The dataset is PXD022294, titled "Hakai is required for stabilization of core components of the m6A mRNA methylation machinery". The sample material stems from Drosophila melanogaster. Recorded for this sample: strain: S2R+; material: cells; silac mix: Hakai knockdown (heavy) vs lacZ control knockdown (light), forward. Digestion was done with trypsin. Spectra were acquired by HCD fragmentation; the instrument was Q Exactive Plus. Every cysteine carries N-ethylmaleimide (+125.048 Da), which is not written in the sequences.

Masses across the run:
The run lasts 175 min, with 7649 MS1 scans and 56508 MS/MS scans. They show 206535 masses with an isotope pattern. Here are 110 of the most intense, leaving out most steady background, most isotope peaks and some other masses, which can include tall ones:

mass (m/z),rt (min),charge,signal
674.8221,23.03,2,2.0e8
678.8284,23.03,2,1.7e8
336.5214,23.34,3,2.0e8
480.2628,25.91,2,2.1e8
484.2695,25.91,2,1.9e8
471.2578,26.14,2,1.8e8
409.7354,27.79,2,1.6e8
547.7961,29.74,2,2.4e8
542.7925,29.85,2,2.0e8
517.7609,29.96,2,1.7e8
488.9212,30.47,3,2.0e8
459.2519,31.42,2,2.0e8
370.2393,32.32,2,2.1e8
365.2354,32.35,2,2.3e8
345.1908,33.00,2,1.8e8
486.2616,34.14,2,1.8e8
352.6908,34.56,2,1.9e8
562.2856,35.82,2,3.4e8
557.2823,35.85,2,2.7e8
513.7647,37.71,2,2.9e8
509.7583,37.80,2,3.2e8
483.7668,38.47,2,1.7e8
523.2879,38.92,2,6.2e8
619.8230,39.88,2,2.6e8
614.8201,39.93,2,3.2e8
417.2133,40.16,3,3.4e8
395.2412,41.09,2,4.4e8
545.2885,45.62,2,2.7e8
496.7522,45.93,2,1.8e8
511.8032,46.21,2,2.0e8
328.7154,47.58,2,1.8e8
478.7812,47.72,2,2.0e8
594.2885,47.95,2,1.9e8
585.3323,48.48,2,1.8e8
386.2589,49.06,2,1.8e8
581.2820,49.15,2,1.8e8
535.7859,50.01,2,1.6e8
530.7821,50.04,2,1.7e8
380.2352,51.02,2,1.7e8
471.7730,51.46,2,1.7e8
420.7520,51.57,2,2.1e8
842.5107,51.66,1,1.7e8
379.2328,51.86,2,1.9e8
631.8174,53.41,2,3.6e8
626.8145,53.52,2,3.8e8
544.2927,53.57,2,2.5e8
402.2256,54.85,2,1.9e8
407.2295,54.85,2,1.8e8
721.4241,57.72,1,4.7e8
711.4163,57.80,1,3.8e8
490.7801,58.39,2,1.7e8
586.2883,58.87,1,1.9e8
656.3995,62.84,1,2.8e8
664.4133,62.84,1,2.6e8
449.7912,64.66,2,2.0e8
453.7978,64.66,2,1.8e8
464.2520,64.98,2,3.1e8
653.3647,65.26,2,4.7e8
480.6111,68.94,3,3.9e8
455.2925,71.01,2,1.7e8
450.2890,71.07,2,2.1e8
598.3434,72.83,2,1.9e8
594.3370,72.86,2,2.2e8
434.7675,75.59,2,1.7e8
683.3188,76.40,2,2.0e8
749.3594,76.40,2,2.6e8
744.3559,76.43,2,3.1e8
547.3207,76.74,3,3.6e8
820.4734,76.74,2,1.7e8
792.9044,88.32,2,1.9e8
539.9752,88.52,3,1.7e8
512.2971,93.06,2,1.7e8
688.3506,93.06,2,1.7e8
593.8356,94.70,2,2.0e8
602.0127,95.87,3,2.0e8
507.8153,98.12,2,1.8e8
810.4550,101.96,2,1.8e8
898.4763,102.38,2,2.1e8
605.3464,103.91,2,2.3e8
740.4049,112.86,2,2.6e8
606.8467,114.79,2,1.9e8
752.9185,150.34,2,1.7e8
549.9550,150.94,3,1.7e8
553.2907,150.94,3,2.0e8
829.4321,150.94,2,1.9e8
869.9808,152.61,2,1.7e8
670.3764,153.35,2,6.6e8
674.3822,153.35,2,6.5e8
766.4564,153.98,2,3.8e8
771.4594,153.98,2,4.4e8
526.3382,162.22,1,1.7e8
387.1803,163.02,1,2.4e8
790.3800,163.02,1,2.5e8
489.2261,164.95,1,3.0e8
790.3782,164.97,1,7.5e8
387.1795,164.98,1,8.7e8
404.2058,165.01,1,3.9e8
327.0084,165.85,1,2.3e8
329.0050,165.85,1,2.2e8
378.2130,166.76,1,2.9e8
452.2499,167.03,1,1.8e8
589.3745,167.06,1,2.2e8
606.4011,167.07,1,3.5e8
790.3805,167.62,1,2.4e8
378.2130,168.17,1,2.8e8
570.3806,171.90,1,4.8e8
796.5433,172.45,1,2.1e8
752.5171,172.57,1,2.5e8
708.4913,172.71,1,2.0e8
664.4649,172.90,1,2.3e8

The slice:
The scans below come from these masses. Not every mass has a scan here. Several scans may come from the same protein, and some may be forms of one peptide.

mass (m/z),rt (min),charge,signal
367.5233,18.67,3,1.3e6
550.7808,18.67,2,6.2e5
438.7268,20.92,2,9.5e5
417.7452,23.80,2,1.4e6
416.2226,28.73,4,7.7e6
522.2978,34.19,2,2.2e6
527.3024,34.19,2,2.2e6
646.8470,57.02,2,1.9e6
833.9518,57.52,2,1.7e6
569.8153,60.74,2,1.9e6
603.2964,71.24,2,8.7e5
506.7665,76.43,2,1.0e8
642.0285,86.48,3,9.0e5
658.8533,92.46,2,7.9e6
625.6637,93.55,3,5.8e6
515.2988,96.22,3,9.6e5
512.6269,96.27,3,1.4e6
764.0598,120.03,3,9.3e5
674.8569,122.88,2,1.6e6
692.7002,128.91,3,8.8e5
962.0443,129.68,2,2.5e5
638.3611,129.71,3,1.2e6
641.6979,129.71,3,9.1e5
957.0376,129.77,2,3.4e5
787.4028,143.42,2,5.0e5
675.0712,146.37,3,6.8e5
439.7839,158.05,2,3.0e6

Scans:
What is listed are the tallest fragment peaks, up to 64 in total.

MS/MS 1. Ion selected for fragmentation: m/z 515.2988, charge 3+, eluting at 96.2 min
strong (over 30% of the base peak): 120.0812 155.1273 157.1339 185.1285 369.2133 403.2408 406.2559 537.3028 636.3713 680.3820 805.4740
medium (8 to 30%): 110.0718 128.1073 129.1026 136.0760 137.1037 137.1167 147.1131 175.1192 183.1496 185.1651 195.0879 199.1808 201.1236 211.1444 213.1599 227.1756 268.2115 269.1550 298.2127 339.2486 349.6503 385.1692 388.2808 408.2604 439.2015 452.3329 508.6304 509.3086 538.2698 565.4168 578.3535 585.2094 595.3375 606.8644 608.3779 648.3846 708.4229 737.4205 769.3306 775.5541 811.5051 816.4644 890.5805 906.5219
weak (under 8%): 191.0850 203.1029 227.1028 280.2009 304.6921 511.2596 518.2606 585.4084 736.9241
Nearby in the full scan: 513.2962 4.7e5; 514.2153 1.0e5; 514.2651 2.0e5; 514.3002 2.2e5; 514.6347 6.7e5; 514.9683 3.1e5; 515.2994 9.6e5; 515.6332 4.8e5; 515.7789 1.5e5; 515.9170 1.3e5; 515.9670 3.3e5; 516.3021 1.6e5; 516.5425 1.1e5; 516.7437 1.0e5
Ranked matches:
  ALM(+15.99)GHQDPLLLALK(+8.01) (almost certain, 99%)
Fragment assignments:
a2 157.13
y12(2+) 680.38
b2 185.13
y1 155.13
y5 565.42
y7 775.55
y1-18 137.12
y4 452.33
y2 268.21
y10(2+) 578.35
y3 339.25
y7(2+) 388.28
H immonium 110.07
b7(2+) 385.17
y12-64(2+) 648.38
y11(2+) 606.86
b7 769.33
b10-17(2+) 538.27
int. LLA 298.21
y8 890.58
y13(2+) 736.92

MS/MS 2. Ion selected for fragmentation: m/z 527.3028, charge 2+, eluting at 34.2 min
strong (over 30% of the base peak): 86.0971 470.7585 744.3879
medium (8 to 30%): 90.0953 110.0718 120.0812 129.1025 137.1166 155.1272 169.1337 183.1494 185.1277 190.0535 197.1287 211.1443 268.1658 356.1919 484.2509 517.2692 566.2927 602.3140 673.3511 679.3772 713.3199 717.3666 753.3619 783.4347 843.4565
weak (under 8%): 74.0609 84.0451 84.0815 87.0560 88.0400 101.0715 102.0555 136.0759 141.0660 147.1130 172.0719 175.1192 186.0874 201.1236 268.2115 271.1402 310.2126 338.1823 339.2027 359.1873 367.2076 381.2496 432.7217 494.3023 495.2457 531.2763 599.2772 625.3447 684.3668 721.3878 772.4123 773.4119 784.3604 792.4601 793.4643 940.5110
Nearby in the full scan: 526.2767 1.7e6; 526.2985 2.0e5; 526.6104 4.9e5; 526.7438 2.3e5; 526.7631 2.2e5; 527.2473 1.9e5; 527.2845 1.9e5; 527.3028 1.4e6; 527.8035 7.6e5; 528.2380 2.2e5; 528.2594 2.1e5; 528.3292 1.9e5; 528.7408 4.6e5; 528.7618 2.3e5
Ranked matches:
  IPVAAATTGSR(+10.01) (almost certain, 99%)
Fragment assignments:
L/I immonium 86.10
y10(2+) 470.76
y8 744.39
y9 843.46
int. PV-28 169.13
int. PV 197.13
b2 211.14
y7 673.35
y1 185.13
int. PVA 268.17
y6 602.31
a2 183.15
y10 940.51
y5 531.28
int. PVAA 339.20
b3 310.21
b4 381.25
T immonium 74.06

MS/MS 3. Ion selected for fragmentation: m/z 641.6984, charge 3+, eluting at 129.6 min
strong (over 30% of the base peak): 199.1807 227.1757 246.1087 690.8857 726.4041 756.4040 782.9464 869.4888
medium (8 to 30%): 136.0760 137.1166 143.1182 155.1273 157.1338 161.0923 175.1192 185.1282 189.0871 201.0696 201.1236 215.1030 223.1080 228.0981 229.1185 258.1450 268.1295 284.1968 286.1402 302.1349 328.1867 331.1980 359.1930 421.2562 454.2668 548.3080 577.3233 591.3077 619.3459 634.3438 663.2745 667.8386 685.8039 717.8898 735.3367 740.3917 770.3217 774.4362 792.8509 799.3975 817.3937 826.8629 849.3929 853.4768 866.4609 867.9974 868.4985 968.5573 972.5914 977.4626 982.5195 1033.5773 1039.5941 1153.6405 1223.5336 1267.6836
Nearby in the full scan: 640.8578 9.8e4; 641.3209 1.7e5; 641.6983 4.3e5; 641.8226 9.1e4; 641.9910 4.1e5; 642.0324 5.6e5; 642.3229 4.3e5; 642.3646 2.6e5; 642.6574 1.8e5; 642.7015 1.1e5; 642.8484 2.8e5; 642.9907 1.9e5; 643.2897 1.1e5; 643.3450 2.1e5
Ranked matches:
  TSGLLALNNAVIHAYSLR(+10.01) (almost certain, 99%)
Fragment assignments:
int. LL-28 199.18
y13(2+) 726.40
int. LL 227.18
y12(2+) 690.89
y14(2+) 782.95
y7 869.49
y6 756.40
b3 246.11
b3-18 228.10
a4 331.20
y11(2+) 634.34
y8 968.56
b4 359.19
Y immonium 136.08
y1 185.13
y5 619.35
a2 161.09
y16(2+) 13C 868.50
b2 189.09
int. SL 201.12
y9 1039.59
int. AVIH 421.26
y11 1267.68
int. SGL 258.15
y10(2+) 577.32
y4 548.31
y13-17(2+) 717.89
y16(2+) 868.00
y10 1153.64
y14-17(2+) 774.44
b5-18 454.27
int. GLL 284.20

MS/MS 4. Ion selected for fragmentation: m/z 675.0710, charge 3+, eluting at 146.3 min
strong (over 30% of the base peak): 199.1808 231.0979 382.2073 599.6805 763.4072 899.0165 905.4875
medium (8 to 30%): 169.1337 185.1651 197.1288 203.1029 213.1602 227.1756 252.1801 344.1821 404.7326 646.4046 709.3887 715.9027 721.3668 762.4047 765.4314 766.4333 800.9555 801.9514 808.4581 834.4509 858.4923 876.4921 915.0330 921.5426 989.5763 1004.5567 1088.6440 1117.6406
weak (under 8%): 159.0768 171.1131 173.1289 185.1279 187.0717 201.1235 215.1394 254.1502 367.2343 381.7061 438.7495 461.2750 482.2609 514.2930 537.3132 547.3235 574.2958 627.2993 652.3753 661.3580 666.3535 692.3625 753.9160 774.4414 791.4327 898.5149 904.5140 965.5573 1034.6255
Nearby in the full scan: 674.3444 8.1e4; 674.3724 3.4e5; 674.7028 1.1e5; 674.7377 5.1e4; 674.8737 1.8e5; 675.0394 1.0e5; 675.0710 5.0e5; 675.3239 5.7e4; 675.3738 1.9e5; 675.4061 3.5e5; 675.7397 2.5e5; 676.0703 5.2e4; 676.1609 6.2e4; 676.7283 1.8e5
Ranked matches:
  LLPVGLDNLVLIPEESR(+10.01)K(+8.01) (almost certain, 99%)
Fragment assignments:
y6 763.41
y6(2+) 382.21
y16(2+) 899.02
a2 199.18
y16(3+) 599.68
y14(2+) 800.96
y8 989.58
y7 876.49
b2 227.18
y12(2+) 715.90
y9 1088.64
int. PVGLD 482.26
b10 1034.63
int. PVG 254.15
y7(2+) 438.75
y4 537.31
int. LPVG 367.23
y5 666.35

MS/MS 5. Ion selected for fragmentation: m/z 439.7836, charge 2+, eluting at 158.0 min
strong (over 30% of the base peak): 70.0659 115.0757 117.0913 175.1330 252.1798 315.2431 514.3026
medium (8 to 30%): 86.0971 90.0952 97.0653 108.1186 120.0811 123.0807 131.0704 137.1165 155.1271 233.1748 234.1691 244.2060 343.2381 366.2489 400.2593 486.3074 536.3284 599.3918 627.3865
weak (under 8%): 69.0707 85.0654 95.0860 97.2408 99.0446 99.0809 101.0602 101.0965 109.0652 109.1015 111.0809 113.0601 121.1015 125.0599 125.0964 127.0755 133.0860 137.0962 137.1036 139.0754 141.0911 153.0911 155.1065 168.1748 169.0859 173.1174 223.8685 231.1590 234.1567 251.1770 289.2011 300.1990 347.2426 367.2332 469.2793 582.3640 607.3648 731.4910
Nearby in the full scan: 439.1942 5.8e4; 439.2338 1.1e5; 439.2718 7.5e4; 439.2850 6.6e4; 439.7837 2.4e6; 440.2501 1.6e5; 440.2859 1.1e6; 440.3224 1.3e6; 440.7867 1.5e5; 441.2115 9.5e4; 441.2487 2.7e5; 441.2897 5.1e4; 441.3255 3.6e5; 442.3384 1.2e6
Ranked matches: not identified

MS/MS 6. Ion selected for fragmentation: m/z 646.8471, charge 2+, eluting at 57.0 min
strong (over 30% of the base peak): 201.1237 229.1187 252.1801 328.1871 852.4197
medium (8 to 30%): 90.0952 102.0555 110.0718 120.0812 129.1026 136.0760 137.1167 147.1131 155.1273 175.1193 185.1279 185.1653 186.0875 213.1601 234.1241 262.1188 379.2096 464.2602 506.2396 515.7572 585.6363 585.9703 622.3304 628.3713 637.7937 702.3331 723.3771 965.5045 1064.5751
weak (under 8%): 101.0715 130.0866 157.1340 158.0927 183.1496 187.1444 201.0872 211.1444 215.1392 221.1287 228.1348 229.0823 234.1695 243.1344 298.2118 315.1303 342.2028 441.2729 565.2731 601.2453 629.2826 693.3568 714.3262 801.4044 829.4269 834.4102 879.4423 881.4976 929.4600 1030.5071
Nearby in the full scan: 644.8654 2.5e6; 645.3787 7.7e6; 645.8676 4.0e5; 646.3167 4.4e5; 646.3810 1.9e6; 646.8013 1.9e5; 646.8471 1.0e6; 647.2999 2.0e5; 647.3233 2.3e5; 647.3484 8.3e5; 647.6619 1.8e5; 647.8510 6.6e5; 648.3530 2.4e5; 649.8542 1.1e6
Ranked matches:
  VEVLETGTPDPK(+8.01) (almost certain, 99%)
Fragment assignments:
b2 229.12
y2 252.18
a2 201.12
b3 328.19
y8 852.42
y7 723.38
y9 965.50
y10 1064.58
y1-18 137.12
int. VL 213.16
y6 622.33
y4 464.26
int. VL-28 185.17
E immonium 102.06
y1 155.13
int. EVL 342.20
int. LE 243.13
b4 441.27
b8 829.43
y2-18 234.17
y8-18 834.41
int. LE-28 215.14

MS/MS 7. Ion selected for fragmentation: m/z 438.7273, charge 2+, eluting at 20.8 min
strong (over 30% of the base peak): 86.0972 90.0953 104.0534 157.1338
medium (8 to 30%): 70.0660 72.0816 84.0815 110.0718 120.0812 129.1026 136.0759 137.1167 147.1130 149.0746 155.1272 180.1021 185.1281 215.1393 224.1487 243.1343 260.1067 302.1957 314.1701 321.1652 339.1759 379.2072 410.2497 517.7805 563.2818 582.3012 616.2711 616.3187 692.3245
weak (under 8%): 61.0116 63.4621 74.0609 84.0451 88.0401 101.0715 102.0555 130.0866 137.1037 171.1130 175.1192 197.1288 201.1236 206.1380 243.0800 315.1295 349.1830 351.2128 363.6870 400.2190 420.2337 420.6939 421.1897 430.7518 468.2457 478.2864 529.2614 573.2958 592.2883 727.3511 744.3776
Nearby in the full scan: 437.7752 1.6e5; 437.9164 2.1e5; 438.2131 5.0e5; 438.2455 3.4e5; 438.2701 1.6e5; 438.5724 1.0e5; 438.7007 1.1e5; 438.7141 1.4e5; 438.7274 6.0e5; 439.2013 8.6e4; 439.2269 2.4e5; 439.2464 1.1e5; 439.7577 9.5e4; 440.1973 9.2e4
Ranked matches:
  AIYEQSR(+10.01) (more likely than not, 65%)
  anything else (less likely, 35%)
Fragment assignments:
L/I immonium 86.10
a2 157.13
b6 692.32
b2 185.13
Y immonium 136.08
E-18 immonium 84.05
y3 400.22
E immonium 102.06
y4 529.26
Q immonium 101.07

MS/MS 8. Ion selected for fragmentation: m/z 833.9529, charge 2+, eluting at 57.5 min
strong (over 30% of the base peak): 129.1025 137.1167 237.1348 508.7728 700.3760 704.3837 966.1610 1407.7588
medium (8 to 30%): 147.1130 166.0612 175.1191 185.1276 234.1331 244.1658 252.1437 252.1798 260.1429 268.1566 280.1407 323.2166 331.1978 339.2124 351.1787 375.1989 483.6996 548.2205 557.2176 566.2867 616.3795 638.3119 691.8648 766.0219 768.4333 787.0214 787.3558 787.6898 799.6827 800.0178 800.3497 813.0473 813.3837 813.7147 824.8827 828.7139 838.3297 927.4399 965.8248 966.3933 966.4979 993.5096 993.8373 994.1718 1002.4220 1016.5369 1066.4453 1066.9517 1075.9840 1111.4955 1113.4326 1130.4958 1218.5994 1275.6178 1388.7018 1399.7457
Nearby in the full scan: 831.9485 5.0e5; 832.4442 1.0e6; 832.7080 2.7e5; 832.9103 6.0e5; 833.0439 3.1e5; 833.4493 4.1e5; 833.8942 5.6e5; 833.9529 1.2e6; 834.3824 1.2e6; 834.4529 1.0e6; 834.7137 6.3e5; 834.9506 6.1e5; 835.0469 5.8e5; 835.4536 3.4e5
Ranked matches: unidentified

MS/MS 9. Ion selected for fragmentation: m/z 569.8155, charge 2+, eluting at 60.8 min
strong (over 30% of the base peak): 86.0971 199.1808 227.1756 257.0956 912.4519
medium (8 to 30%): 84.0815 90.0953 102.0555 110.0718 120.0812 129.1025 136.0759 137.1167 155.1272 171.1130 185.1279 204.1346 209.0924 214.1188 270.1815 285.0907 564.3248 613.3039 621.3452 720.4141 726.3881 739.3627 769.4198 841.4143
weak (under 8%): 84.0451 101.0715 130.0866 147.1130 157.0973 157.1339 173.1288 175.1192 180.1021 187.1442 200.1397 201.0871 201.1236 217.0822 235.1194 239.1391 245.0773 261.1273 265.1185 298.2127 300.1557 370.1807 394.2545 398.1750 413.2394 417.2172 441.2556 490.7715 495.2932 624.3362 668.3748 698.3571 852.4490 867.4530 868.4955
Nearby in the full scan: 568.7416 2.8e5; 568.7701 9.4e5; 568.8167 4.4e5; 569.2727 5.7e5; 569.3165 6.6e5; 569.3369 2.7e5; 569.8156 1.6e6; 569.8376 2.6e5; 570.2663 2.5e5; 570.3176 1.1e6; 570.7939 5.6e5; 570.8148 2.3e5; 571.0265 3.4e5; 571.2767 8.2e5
Ranked matches:
  LLADLGDAQSK(+8.01) (almost certain, 99%)
Fragment assignments:
L/I immonium 86.10
a2 199.18
y9 912.45
b2 227.18
y1-18 137.12
y6 613.30
y8 841.41
y7 726.39
y1 155.13
Q immonium 101.07
Q-17 immonium 84.05
b4 413.24
int. LAD 300.16
y4 441.26
b3 298.21

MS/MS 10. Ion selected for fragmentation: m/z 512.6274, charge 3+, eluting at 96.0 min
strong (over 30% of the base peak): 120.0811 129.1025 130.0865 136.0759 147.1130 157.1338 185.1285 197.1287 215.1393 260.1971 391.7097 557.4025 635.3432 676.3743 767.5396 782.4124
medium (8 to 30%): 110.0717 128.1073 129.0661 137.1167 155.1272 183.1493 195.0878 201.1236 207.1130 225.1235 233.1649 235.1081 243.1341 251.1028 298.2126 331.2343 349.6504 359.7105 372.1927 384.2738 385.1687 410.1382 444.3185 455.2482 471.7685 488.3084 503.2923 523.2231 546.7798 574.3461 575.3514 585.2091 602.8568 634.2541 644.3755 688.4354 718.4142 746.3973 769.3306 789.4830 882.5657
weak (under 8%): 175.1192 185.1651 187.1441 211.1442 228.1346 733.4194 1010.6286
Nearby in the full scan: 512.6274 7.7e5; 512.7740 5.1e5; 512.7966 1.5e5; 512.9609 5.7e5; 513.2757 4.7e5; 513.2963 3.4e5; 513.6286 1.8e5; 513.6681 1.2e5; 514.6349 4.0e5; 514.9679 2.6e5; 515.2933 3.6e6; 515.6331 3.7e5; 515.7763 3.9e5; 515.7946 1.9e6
Relative to scan 1, the neutral mass is about 8.01 Da lighter. Shared peaks include scan 1's b2, b7 and b7(2+). Shifted by that mass: scan 1's y1 to 147.11, y2 to 260.20, y3 to 331.23, y4 to 444.32, y5 to 557.40.
Ranked matches:
  ALM(+15.99)GHQDPLLLALK (almost certain, 99%)
Fragment assignments:
a2 157.13
y1 147.11
y12(2+) 676.37
y1-18 129.10
b2 185.13
y2 260.20
y7 767.54
y1-17 130.09
y5 557.40
H immonium 110.07
y4 444.32
y3 331.23
y11(2+) 602.86
y10(2+) 574.35
b7 769.33
y12-64(2+) 644.38
y7(2+) 384.27
b7(2+) 385.17
int. LLA 298.21
y8 882.57
b10(2+) 546.78
y9 1010.63

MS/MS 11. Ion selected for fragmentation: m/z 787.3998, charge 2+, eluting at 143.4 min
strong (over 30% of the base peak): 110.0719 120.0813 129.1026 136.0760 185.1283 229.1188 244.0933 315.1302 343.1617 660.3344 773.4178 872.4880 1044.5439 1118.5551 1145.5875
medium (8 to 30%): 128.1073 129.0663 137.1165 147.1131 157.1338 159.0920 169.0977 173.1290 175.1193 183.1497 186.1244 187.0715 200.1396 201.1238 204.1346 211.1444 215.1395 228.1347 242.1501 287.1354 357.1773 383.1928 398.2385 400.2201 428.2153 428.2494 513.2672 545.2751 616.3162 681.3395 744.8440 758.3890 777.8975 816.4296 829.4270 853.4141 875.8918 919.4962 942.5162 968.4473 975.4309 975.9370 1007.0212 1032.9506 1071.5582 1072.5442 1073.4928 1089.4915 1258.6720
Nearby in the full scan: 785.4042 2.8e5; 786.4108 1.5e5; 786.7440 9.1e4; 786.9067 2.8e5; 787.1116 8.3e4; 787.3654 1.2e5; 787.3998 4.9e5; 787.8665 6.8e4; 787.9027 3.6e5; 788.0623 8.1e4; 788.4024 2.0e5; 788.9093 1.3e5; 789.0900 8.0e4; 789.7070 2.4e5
Ranked matches:
  AGDALTDLSLACLGK via the M+1 peak (highly likely, 90%)
Fragment assignments:
y10 1145.59
b3 244.09
y1-18 129.10
b4 315.13
y9 1044.54
a5 400.22
y7 816.43
a4 287.14
y1 147.11
b5 428.22
y2 204.13
y11 1258.67
y5 616.32
y2-18 186.12
y4 545.28
b2 129.07
p-18(2+) 777.90
int. GDAL 357.18

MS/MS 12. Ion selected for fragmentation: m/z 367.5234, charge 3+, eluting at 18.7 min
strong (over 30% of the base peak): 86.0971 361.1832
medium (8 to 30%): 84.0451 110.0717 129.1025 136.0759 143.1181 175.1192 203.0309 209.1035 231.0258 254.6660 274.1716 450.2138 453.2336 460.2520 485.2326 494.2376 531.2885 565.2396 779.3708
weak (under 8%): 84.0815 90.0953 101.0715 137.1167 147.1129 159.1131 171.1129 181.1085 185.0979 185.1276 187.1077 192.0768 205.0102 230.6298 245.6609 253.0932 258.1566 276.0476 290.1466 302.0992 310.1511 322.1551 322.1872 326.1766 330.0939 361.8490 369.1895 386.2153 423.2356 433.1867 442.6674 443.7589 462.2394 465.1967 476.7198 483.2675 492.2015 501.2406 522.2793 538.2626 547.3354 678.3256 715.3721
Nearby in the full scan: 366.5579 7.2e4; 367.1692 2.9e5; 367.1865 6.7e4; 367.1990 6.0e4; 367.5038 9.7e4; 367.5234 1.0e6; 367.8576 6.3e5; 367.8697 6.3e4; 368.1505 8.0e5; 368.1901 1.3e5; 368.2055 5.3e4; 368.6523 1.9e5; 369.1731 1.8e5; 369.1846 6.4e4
Ranked matches:
  IAHTLDQM(+15.99)R (almost certain, 99%)
Fragment assignments:
L/I immonium 86.10
H immonium 110.07
y1 175.12
y8-18(2+) 485.23
y8(2+) 494.24
Q-17 immonium 84.05
y6 779.37
y3 450.21
y4 565.24
y2 322.16
y4-64 501.24
y3-64 386.22
y3-17 433.19
int. AHT 310.15
y8-64(2+) 462.24
y6-64 715.37
b4 423.24
b3 322.19
y2-64 258.16
b6(2+) 326.18
b2 185.13
p-17(3+) 361.85
Q immonium 101.07
y5 678.33

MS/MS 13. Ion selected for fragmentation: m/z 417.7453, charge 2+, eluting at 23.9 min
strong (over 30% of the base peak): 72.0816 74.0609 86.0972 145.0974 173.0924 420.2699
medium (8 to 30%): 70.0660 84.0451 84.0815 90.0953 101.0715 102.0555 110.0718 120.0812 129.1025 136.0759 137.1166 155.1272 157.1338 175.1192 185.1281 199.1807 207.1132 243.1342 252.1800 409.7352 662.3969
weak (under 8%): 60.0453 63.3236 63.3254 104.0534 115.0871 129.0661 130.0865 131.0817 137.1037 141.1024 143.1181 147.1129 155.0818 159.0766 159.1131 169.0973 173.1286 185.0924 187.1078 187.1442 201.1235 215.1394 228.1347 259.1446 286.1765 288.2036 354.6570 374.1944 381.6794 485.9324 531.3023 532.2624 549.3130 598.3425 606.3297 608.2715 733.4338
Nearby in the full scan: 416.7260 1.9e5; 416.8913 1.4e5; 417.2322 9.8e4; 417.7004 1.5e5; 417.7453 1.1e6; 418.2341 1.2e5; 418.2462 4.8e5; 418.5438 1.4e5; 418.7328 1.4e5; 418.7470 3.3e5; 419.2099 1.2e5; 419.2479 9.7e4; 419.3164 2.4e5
Ranked matches:
  TALEPAPK(+8.01) (almost certain, 99%)
Fragment assignments:
L/I immonium 86.10
a2 145.10
b2 173.09
y4 420.27
a1 74.06
y2 252.18
P immonium 70.07
y6 662.40
y1-18 137.12
y1 155.13
E-18 immonium 84.05
int. AL-28 157.13
int. LE 243.13
int. AL 185.13
E immonium 102.06
int. PA-28 141.10
y5-18 531.30
int. LE-28 215.14
y5 549.31
b3 286.18
int. PA 169.10
y7 733.43
b2-18 155.08

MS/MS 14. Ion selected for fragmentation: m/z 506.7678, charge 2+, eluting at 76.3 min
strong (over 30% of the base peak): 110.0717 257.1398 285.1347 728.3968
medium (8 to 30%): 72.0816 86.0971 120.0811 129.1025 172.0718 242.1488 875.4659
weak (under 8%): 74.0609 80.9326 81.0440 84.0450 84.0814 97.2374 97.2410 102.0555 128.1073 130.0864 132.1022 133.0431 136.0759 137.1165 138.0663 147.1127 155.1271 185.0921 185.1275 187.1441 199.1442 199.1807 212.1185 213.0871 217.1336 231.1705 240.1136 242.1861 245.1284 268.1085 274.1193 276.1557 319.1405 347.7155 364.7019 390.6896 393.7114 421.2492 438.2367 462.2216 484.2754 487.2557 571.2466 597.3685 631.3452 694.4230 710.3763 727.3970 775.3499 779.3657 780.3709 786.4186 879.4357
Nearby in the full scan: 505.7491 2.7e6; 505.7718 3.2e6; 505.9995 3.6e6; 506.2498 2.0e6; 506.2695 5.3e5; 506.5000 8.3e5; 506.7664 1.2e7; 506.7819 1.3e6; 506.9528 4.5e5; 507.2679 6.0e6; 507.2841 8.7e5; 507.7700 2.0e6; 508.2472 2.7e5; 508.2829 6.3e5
Ranked matches: unidentified

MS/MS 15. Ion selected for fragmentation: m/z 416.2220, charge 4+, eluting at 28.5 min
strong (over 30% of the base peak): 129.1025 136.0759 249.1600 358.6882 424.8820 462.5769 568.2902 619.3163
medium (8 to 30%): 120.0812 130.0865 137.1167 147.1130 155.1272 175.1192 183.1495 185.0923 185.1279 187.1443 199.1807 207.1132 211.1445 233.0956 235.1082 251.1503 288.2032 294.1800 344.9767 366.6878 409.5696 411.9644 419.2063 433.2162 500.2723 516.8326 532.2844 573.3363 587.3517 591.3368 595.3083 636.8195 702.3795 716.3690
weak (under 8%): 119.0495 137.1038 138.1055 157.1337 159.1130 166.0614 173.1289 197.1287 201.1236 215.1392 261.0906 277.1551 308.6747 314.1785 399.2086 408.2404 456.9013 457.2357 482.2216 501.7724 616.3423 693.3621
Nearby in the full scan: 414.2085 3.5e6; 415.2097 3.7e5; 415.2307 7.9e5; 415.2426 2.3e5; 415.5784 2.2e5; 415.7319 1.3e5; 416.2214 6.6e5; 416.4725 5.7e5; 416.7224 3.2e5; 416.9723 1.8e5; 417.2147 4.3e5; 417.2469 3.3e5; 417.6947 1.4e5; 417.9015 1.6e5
Ranked matches:
  YILHNDRNNPHLR (almost certain, 99%)
Fragment assignments:
Y immonium 136.08
y10(3+) 424.88
y11(3+) 462.58
y9(2+) 568.29
a2 249.16
y10(2+) 636.82
y1 175.12
y2 288.20
y12(3+) 500.27
int. LH 251.15
p-17(4+) 411.96
y3-17 408.24
y11(2+) 693.36
b2 277.16

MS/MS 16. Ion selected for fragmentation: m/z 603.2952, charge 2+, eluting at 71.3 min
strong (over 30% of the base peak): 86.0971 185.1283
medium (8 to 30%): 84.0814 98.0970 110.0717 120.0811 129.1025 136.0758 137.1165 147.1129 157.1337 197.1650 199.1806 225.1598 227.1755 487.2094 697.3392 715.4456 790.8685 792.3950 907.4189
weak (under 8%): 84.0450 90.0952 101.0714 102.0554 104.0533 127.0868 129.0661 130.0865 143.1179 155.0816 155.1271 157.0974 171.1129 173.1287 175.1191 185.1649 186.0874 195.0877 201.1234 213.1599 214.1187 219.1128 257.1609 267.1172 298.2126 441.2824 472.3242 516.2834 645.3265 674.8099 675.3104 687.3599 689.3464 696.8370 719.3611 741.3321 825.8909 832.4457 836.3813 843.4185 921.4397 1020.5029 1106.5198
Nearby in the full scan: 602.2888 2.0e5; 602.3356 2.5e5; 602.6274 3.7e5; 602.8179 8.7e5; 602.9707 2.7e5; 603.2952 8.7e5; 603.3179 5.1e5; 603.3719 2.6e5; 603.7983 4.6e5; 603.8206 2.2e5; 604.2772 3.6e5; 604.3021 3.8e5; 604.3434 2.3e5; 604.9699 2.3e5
Ranked matches:
  VGGAEFEALM(+15.99)R(+10.01) (highly likely, 90%)
Fragment assignments:
L/I immonium 86.10
y1 185.13
a2 129.10
F immonium 120.08
y6 792.40
y5 645.33
M immonium 104.05
b3 214.12
y4 516.28
E immonium 102.06
int. GGA 186.09
E-18 immonium 84.05
b2 157.10
y7 921.44
y10 1106.52

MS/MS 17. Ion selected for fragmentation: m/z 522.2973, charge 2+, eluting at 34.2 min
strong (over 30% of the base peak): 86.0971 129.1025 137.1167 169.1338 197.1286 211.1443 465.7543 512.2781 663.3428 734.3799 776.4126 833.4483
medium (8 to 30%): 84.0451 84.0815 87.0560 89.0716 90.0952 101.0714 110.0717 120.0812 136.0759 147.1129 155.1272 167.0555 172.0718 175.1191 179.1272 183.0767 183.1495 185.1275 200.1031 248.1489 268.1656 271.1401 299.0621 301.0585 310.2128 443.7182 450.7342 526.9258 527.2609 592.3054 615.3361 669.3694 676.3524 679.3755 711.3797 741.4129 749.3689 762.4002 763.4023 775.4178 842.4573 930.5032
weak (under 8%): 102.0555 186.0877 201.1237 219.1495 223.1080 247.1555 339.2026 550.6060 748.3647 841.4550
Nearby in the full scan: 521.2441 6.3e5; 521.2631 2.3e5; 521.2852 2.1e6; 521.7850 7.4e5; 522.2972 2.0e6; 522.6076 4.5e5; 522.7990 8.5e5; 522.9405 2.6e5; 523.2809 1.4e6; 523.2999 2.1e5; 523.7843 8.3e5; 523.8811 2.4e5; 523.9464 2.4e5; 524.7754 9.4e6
Relative to scan 2, the neutral mass is about 10.01 Da lighter. Shared peaks include that scan's b2 and b3. Moved by the same mass: that scan's y1 to 175.12, y6 to 592.31, y7 to 663.34, y8 to 734.38, y9 to 833.45.
Ranked matches:
  IPVAAATTGSR (almost certain, 99%)
Fragment assignments:
y10(2+) 465.75
L/I immonium 86.10
y8 734.38
y9 833.45
b2 211.14
y7 663.34
y6 592.31
int. PVA 268.17
a2 183.15
y1 175.12
y10 930.50
b3 310.21
int. PVAA 339.20

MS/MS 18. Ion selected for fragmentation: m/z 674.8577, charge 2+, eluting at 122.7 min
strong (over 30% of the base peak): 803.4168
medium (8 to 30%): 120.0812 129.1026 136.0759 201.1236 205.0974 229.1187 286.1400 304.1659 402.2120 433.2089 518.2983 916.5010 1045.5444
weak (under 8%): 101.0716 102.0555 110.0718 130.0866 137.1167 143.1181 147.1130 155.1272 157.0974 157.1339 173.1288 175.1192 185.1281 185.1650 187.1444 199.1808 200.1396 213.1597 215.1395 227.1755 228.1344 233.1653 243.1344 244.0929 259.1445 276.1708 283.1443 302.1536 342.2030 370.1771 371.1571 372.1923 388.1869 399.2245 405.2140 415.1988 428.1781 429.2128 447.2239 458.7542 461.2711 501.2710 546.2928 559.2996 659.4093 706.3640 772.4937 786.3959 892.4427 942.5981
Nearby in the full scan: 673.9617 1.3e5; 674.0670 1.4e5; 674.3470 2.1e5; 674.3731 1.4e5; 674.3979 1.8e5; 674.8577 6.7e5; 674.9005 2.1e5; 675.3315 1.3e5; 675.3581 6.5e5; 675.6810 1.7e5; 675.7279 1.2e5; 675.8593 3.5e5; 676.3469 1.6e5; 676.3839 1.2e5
Ranked matches:
  FGVELPFGNVNR (almost certain, 99%)
Fragment assignments:
y7 803.42
F immonium 120.08
b4 433.21
y8 916.50
b2 205.10
y9 1045.54
a5 518.30
int. GV-28 129.10
b3 304.17
int. GVE 286.14
y7(2+) 402.21
int. VE-28 201.12
int. VE 229.12
y1 175.12
b5 546.29
int. GVEL 399.22
int. GV 157.10
int. EL-28 215.14
y8(2+) 458.75
y5 559.30
a4 405.21
E immonium 102.06
y6 706.36
int. EL 243.13
b4-18 415.20
int. VEL 342.20
a3 276.17
y7-17 786.40

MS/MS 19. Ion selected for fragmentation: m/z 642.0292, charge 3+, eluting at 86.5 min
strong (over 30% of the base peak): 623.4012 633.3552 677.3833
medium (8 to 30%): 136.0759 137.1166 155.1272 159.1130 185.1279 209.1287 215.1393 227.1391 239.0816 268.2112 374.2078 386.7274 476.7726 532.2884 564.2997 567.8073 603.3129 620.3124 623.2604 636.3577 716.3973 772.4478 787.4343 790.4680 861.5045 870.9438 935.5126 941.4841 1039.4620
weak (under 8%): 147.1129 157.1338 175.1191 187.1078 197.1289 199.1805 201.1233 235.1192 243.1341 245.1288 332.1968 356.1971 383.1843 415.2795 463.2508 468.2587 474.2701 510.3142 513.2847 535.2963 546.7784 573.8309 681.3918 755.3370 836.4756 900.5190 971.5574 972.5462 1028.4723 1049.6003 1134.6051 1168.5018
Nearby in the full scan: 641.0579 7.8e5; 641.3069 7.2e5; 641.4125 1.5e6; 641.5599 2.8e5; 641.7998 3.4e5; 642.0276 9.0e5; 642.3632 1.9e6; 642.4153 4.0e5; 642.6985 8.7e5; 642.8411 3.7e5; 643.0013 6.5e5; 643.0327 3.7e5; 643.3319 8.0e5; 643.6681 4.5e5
Ranked matches:
  IHVHTLAYQAILTTAGSK (highly likely, 90%)
Fragment assignments:
y7 677.38
b10(2+) 567.81
Y immonium 136.08
y9 861.50
b9(2+) 532.29
y6 564.30
y8 790.47
b7 772.45
b7(2+) 386.73
p-17(3+) 636.36
b8 935.51
b8(2+) 468.26
y10-18 971.56
b10 1134.61
y5 463.25
y10-17 972.55
y1 147.11

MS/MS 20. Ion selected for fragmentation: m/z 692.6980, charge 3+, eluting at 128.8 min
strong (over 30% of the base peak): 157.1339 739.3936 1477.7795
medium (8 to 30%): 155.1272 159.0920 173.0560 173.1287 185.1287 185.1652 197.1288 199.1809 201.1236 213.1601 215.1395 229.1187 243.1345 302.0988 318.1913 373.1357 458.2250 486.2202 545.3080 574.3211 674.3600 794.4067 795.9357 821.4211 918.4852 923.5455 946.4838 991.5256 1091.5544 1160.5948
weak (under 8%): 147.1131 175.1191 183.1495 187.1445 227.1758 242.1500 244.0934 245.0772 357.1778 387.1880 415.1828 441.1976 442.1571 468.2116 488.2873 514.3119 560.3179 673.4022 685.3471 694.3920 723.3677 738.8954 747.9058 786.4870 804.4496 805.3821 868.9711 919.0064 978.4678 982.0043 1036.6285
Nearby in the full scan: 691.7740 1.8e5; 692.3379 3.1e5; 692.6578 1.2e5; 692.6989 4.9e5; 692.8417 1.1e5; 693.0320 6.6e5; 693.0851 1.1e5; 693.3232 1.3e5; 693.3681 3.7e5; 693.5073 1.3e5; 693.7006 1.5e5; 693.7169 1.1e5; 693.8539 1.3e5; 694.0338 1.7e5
Ranked matches:
  LAGDEIPNDDIHLILEYK(+8.01) (almost certain, 99%)
Fragment assignments:
y12(2+) 739.39
y12 1477.78
a2 157.13
int. GDE 302.10
b2 185.13
int. EI-28 215.14
y2 318.19
int. EI 243.13
int. DI-28 201.12
b5 486.22
int. LI-28 199.18
y7 923.55
int. GD 173.06
int. AGDE 373.14
y16(2+) 946.48
int. DI 229.12
y1 155.13
a5 458.23
y13(2+) 795.94
y4 560.32
int. LI 227.18
int. AGD 244.09
b4 357.18
int. PNDD 442.16
y5 673.40
int. DE 245.08
int. GDEI 415.18
b3 242.15
y8 1036.63
b5-18 468.21
y6 786.49
y17(2+) 982.00

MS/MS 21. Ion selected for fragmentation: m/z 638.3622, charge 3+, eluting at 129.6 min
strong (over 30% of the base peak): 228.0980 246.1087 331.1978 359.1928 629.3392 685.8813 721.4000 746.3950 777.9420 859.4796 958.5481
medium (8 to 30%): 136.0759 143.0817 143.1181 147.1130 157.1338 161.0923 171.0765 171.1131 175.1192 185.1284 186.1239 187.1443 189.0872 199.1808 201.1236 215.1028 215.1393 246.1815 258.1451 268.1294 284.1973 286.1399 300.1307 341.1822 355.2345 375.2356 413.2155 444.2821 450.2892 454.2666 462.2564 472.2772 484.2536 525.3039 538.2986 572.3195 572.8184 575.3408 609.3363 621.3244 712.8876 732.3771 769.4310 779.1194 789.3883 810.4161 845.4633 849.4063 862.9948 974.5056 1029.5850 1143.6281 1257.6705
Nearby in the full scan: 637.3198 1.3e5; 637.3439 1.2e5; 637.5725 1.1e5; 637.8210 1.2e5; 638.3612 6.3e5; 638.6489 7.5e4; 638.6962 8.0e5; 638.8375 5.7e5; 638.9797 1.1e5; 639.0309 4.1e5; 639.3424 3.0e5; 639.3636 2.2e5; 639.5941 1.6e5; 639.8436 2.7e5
Relative to scan 3, this peptide measures about 10.01 Da lighter. Recurring here: that scan's b2, b3 and b4. Shifted by that mass: scan 3's y1 to 175.12, y4 to 538.30, y5 to 609.34, y6 to 746.40, y7 to 859.48.
Ranked matches:
  TSGLLALNNAVIHAYSLR (almost certain, 99%)
Fragment assignments:
y13(2+) 721.40
y14(2+) 777.94
y7 859.48
y12(2+) 685.88
y6 746.40
b3-18 228.10
b3 246.11
y11(2+) 629.34
a4 331.20
y8 958.55
b4 359.19
y16(2+) 862.99
b2 189.09
a2 161.09
y5 609.34
int. LA 185.13
int. SGL 258.15
y4 538.30
y1 175.12
y11 1257.67
y9 1029.59
y10 1143.63
y13-17(2+) 712.89
Y immonium 136.08
int. GL-28 143.12
int. LA-28 157.13
b2-18 171.08
b5-18 454.27
b5 472.28
b4-18 341.18
int. GL 171.11
a5 444.28
y14-17(2+) 769.43
y10(2+) 13C 572.82
int. NNA 300.13
int. GLL 284.20
b6-18 525.30
int. ALNN 413.22
y10(2+) 572.32
y3 375.24
int. SL 201.12
int. GLLA 355.23

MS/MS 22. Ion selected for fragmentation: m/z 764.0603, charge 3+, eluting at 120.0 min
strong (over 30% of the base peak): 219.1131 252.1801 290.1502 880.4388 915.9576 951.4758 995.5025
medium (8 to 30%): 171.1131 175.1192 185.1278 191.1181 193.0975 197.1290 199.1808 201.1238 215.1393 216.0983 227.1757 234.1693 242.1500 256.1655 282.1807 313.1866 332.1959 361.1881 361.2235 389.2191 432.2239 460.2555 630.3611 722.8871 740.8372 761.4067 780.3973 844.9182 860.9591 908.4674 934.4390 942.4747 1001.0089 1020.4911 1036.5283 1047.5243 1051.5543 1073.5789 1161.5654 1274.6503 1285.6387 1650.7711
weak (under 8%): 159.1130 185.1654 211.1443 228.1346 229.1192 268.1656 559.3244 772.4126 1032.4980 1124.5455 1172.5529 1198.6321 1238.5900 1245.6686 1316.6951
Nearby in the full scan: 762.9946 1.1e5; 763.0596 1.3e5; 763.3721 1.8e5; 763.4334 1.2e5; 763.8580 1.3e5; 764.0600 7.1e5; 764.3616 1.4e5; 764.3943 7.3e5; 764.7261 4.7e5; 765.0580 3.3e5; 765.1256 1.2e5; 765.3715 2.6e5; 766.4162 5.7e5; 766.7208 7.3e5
Ranked matches:
  FAAVAAAEDGAATAEK(+8.01)DAAEAVPK(+8.01) (almost certain, 99%)
Fragment assignments:
y20(2+) 951.48
y2 252.18
b3 290.15
b2 219.11
y19(2+) 915.96
y18(2+) 880.44
int. AAV 242.15
a2 191.12
a4 361.22
y21(2+) 1001.01
y22(2+) 1036.53
y17(2+) 844.92
y16(2+) 780.40
int. AAVA 313.19
int. AV 171.11
y15(2+) 722.89
y10 1073.58
b4 389.22
int. VP 197.13
b5 460.26
y20-18(2+) 942.47
y2-18 234.17
y12 1245.67
int. AVP 268.17
y13 1316.70

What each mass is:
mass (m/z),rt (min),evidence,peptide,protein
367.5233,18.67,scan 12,IAHTLDQM(+15.99)R,LD24362p (Q9VUB9)
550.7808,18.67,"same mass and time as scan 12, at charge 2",IAHTLDQM(+15.99)R,LD24362p (Q9VUB9)
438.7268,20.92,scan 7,AIYEQSR(+10.01) (uncertain),"hts, if the peptide is right"
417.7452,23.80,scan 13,TALEPAPK(+8.01),LD24362p (Q9VUB9)
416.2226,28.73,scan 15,YILHNDRNNPHLR,LD24362p (Q9VUB9)
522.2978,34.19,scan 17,IPVAAATTGSR,LD24362p (Q9VUB9)
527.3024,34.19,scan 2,IPVAAATTGSR(+10.01),LD24362p (Q9VUB9)
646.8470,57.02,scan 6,VEVLETGTPDPK(+8.01),hts
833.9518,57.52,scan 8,no label,-
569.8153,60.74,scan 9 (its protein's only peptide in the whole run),LLADLGDAQSK(+8.01),Ostm1 (rests on one peptide)
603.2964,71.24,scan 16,VGGAEFEALM(+15.99)R(+10.01),hts
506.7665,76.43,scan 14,no label,-
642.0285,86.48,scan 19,IHVHTLAYQAILTTAGSK,LD24362p (Q9VUB9)
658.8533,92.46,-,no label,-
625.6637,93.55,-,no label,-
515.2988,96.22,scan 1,ALM(+15.99)GHQDPLLLALK(+8.01),Nbr
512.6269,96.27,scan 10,ALM(+15.99)GHQDPLLLALK,Nbr
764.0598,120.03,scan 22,FAAVAAAEDGAATAEK(+8.01)DAAEAVPK(+8.01),hts
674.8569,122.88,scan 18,FGVELPFGNVNR,Nbr
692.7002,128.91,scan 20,LAGDEIPNDDIHLILEYK(+8.01),LD24362p (Q9VUB9)
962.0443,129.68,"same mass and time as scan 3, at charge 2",TSGLLALNNAVIHAYSLR(+10.01),Nbr
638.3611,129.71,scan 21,TSGLLALNNAVIHAYSLR,Nbr
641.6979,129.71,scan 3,TSGLLALNNAVIHAYSLR(+10.01),Nbr
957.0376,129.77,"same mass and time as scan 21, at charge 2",TSGLLALNNAVIHAYSLR,Nbr
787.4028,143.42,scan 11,AGDALTDLSLACLGK via the M+1 peak,Nbr
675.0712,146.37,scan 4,LLPVGLDNLVLIPEESR(+10.01)K(+8.01),hts
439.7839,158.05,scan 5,no label,-

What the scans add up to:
- Scans 1, 3, 10, 11, 18 and 21: 4 peptides of Exonuclease mut-7 homolog (Nbr, Q9VIF1). These scans cover residues 85-98, 150-167 and 533-559 of its 625 residues.
- Scans 2, 12, 13, 15, 17, 19 and 20: 6 peptides of LD24362p (0670/06, Q9VUB9). These scans cover residues 53-60, 87-97, 187-204, 220-232, 343-351 and 377-394 of its 501 residues.
- Scans 4, 6, 16 and 22: 4 peptides of Protein hu-li tai shao (hts, Q02645). These scans cover residues 304-321, 338-361, 370-380 and 457-468 of its 1156 residues. Scan 7 may belong here too.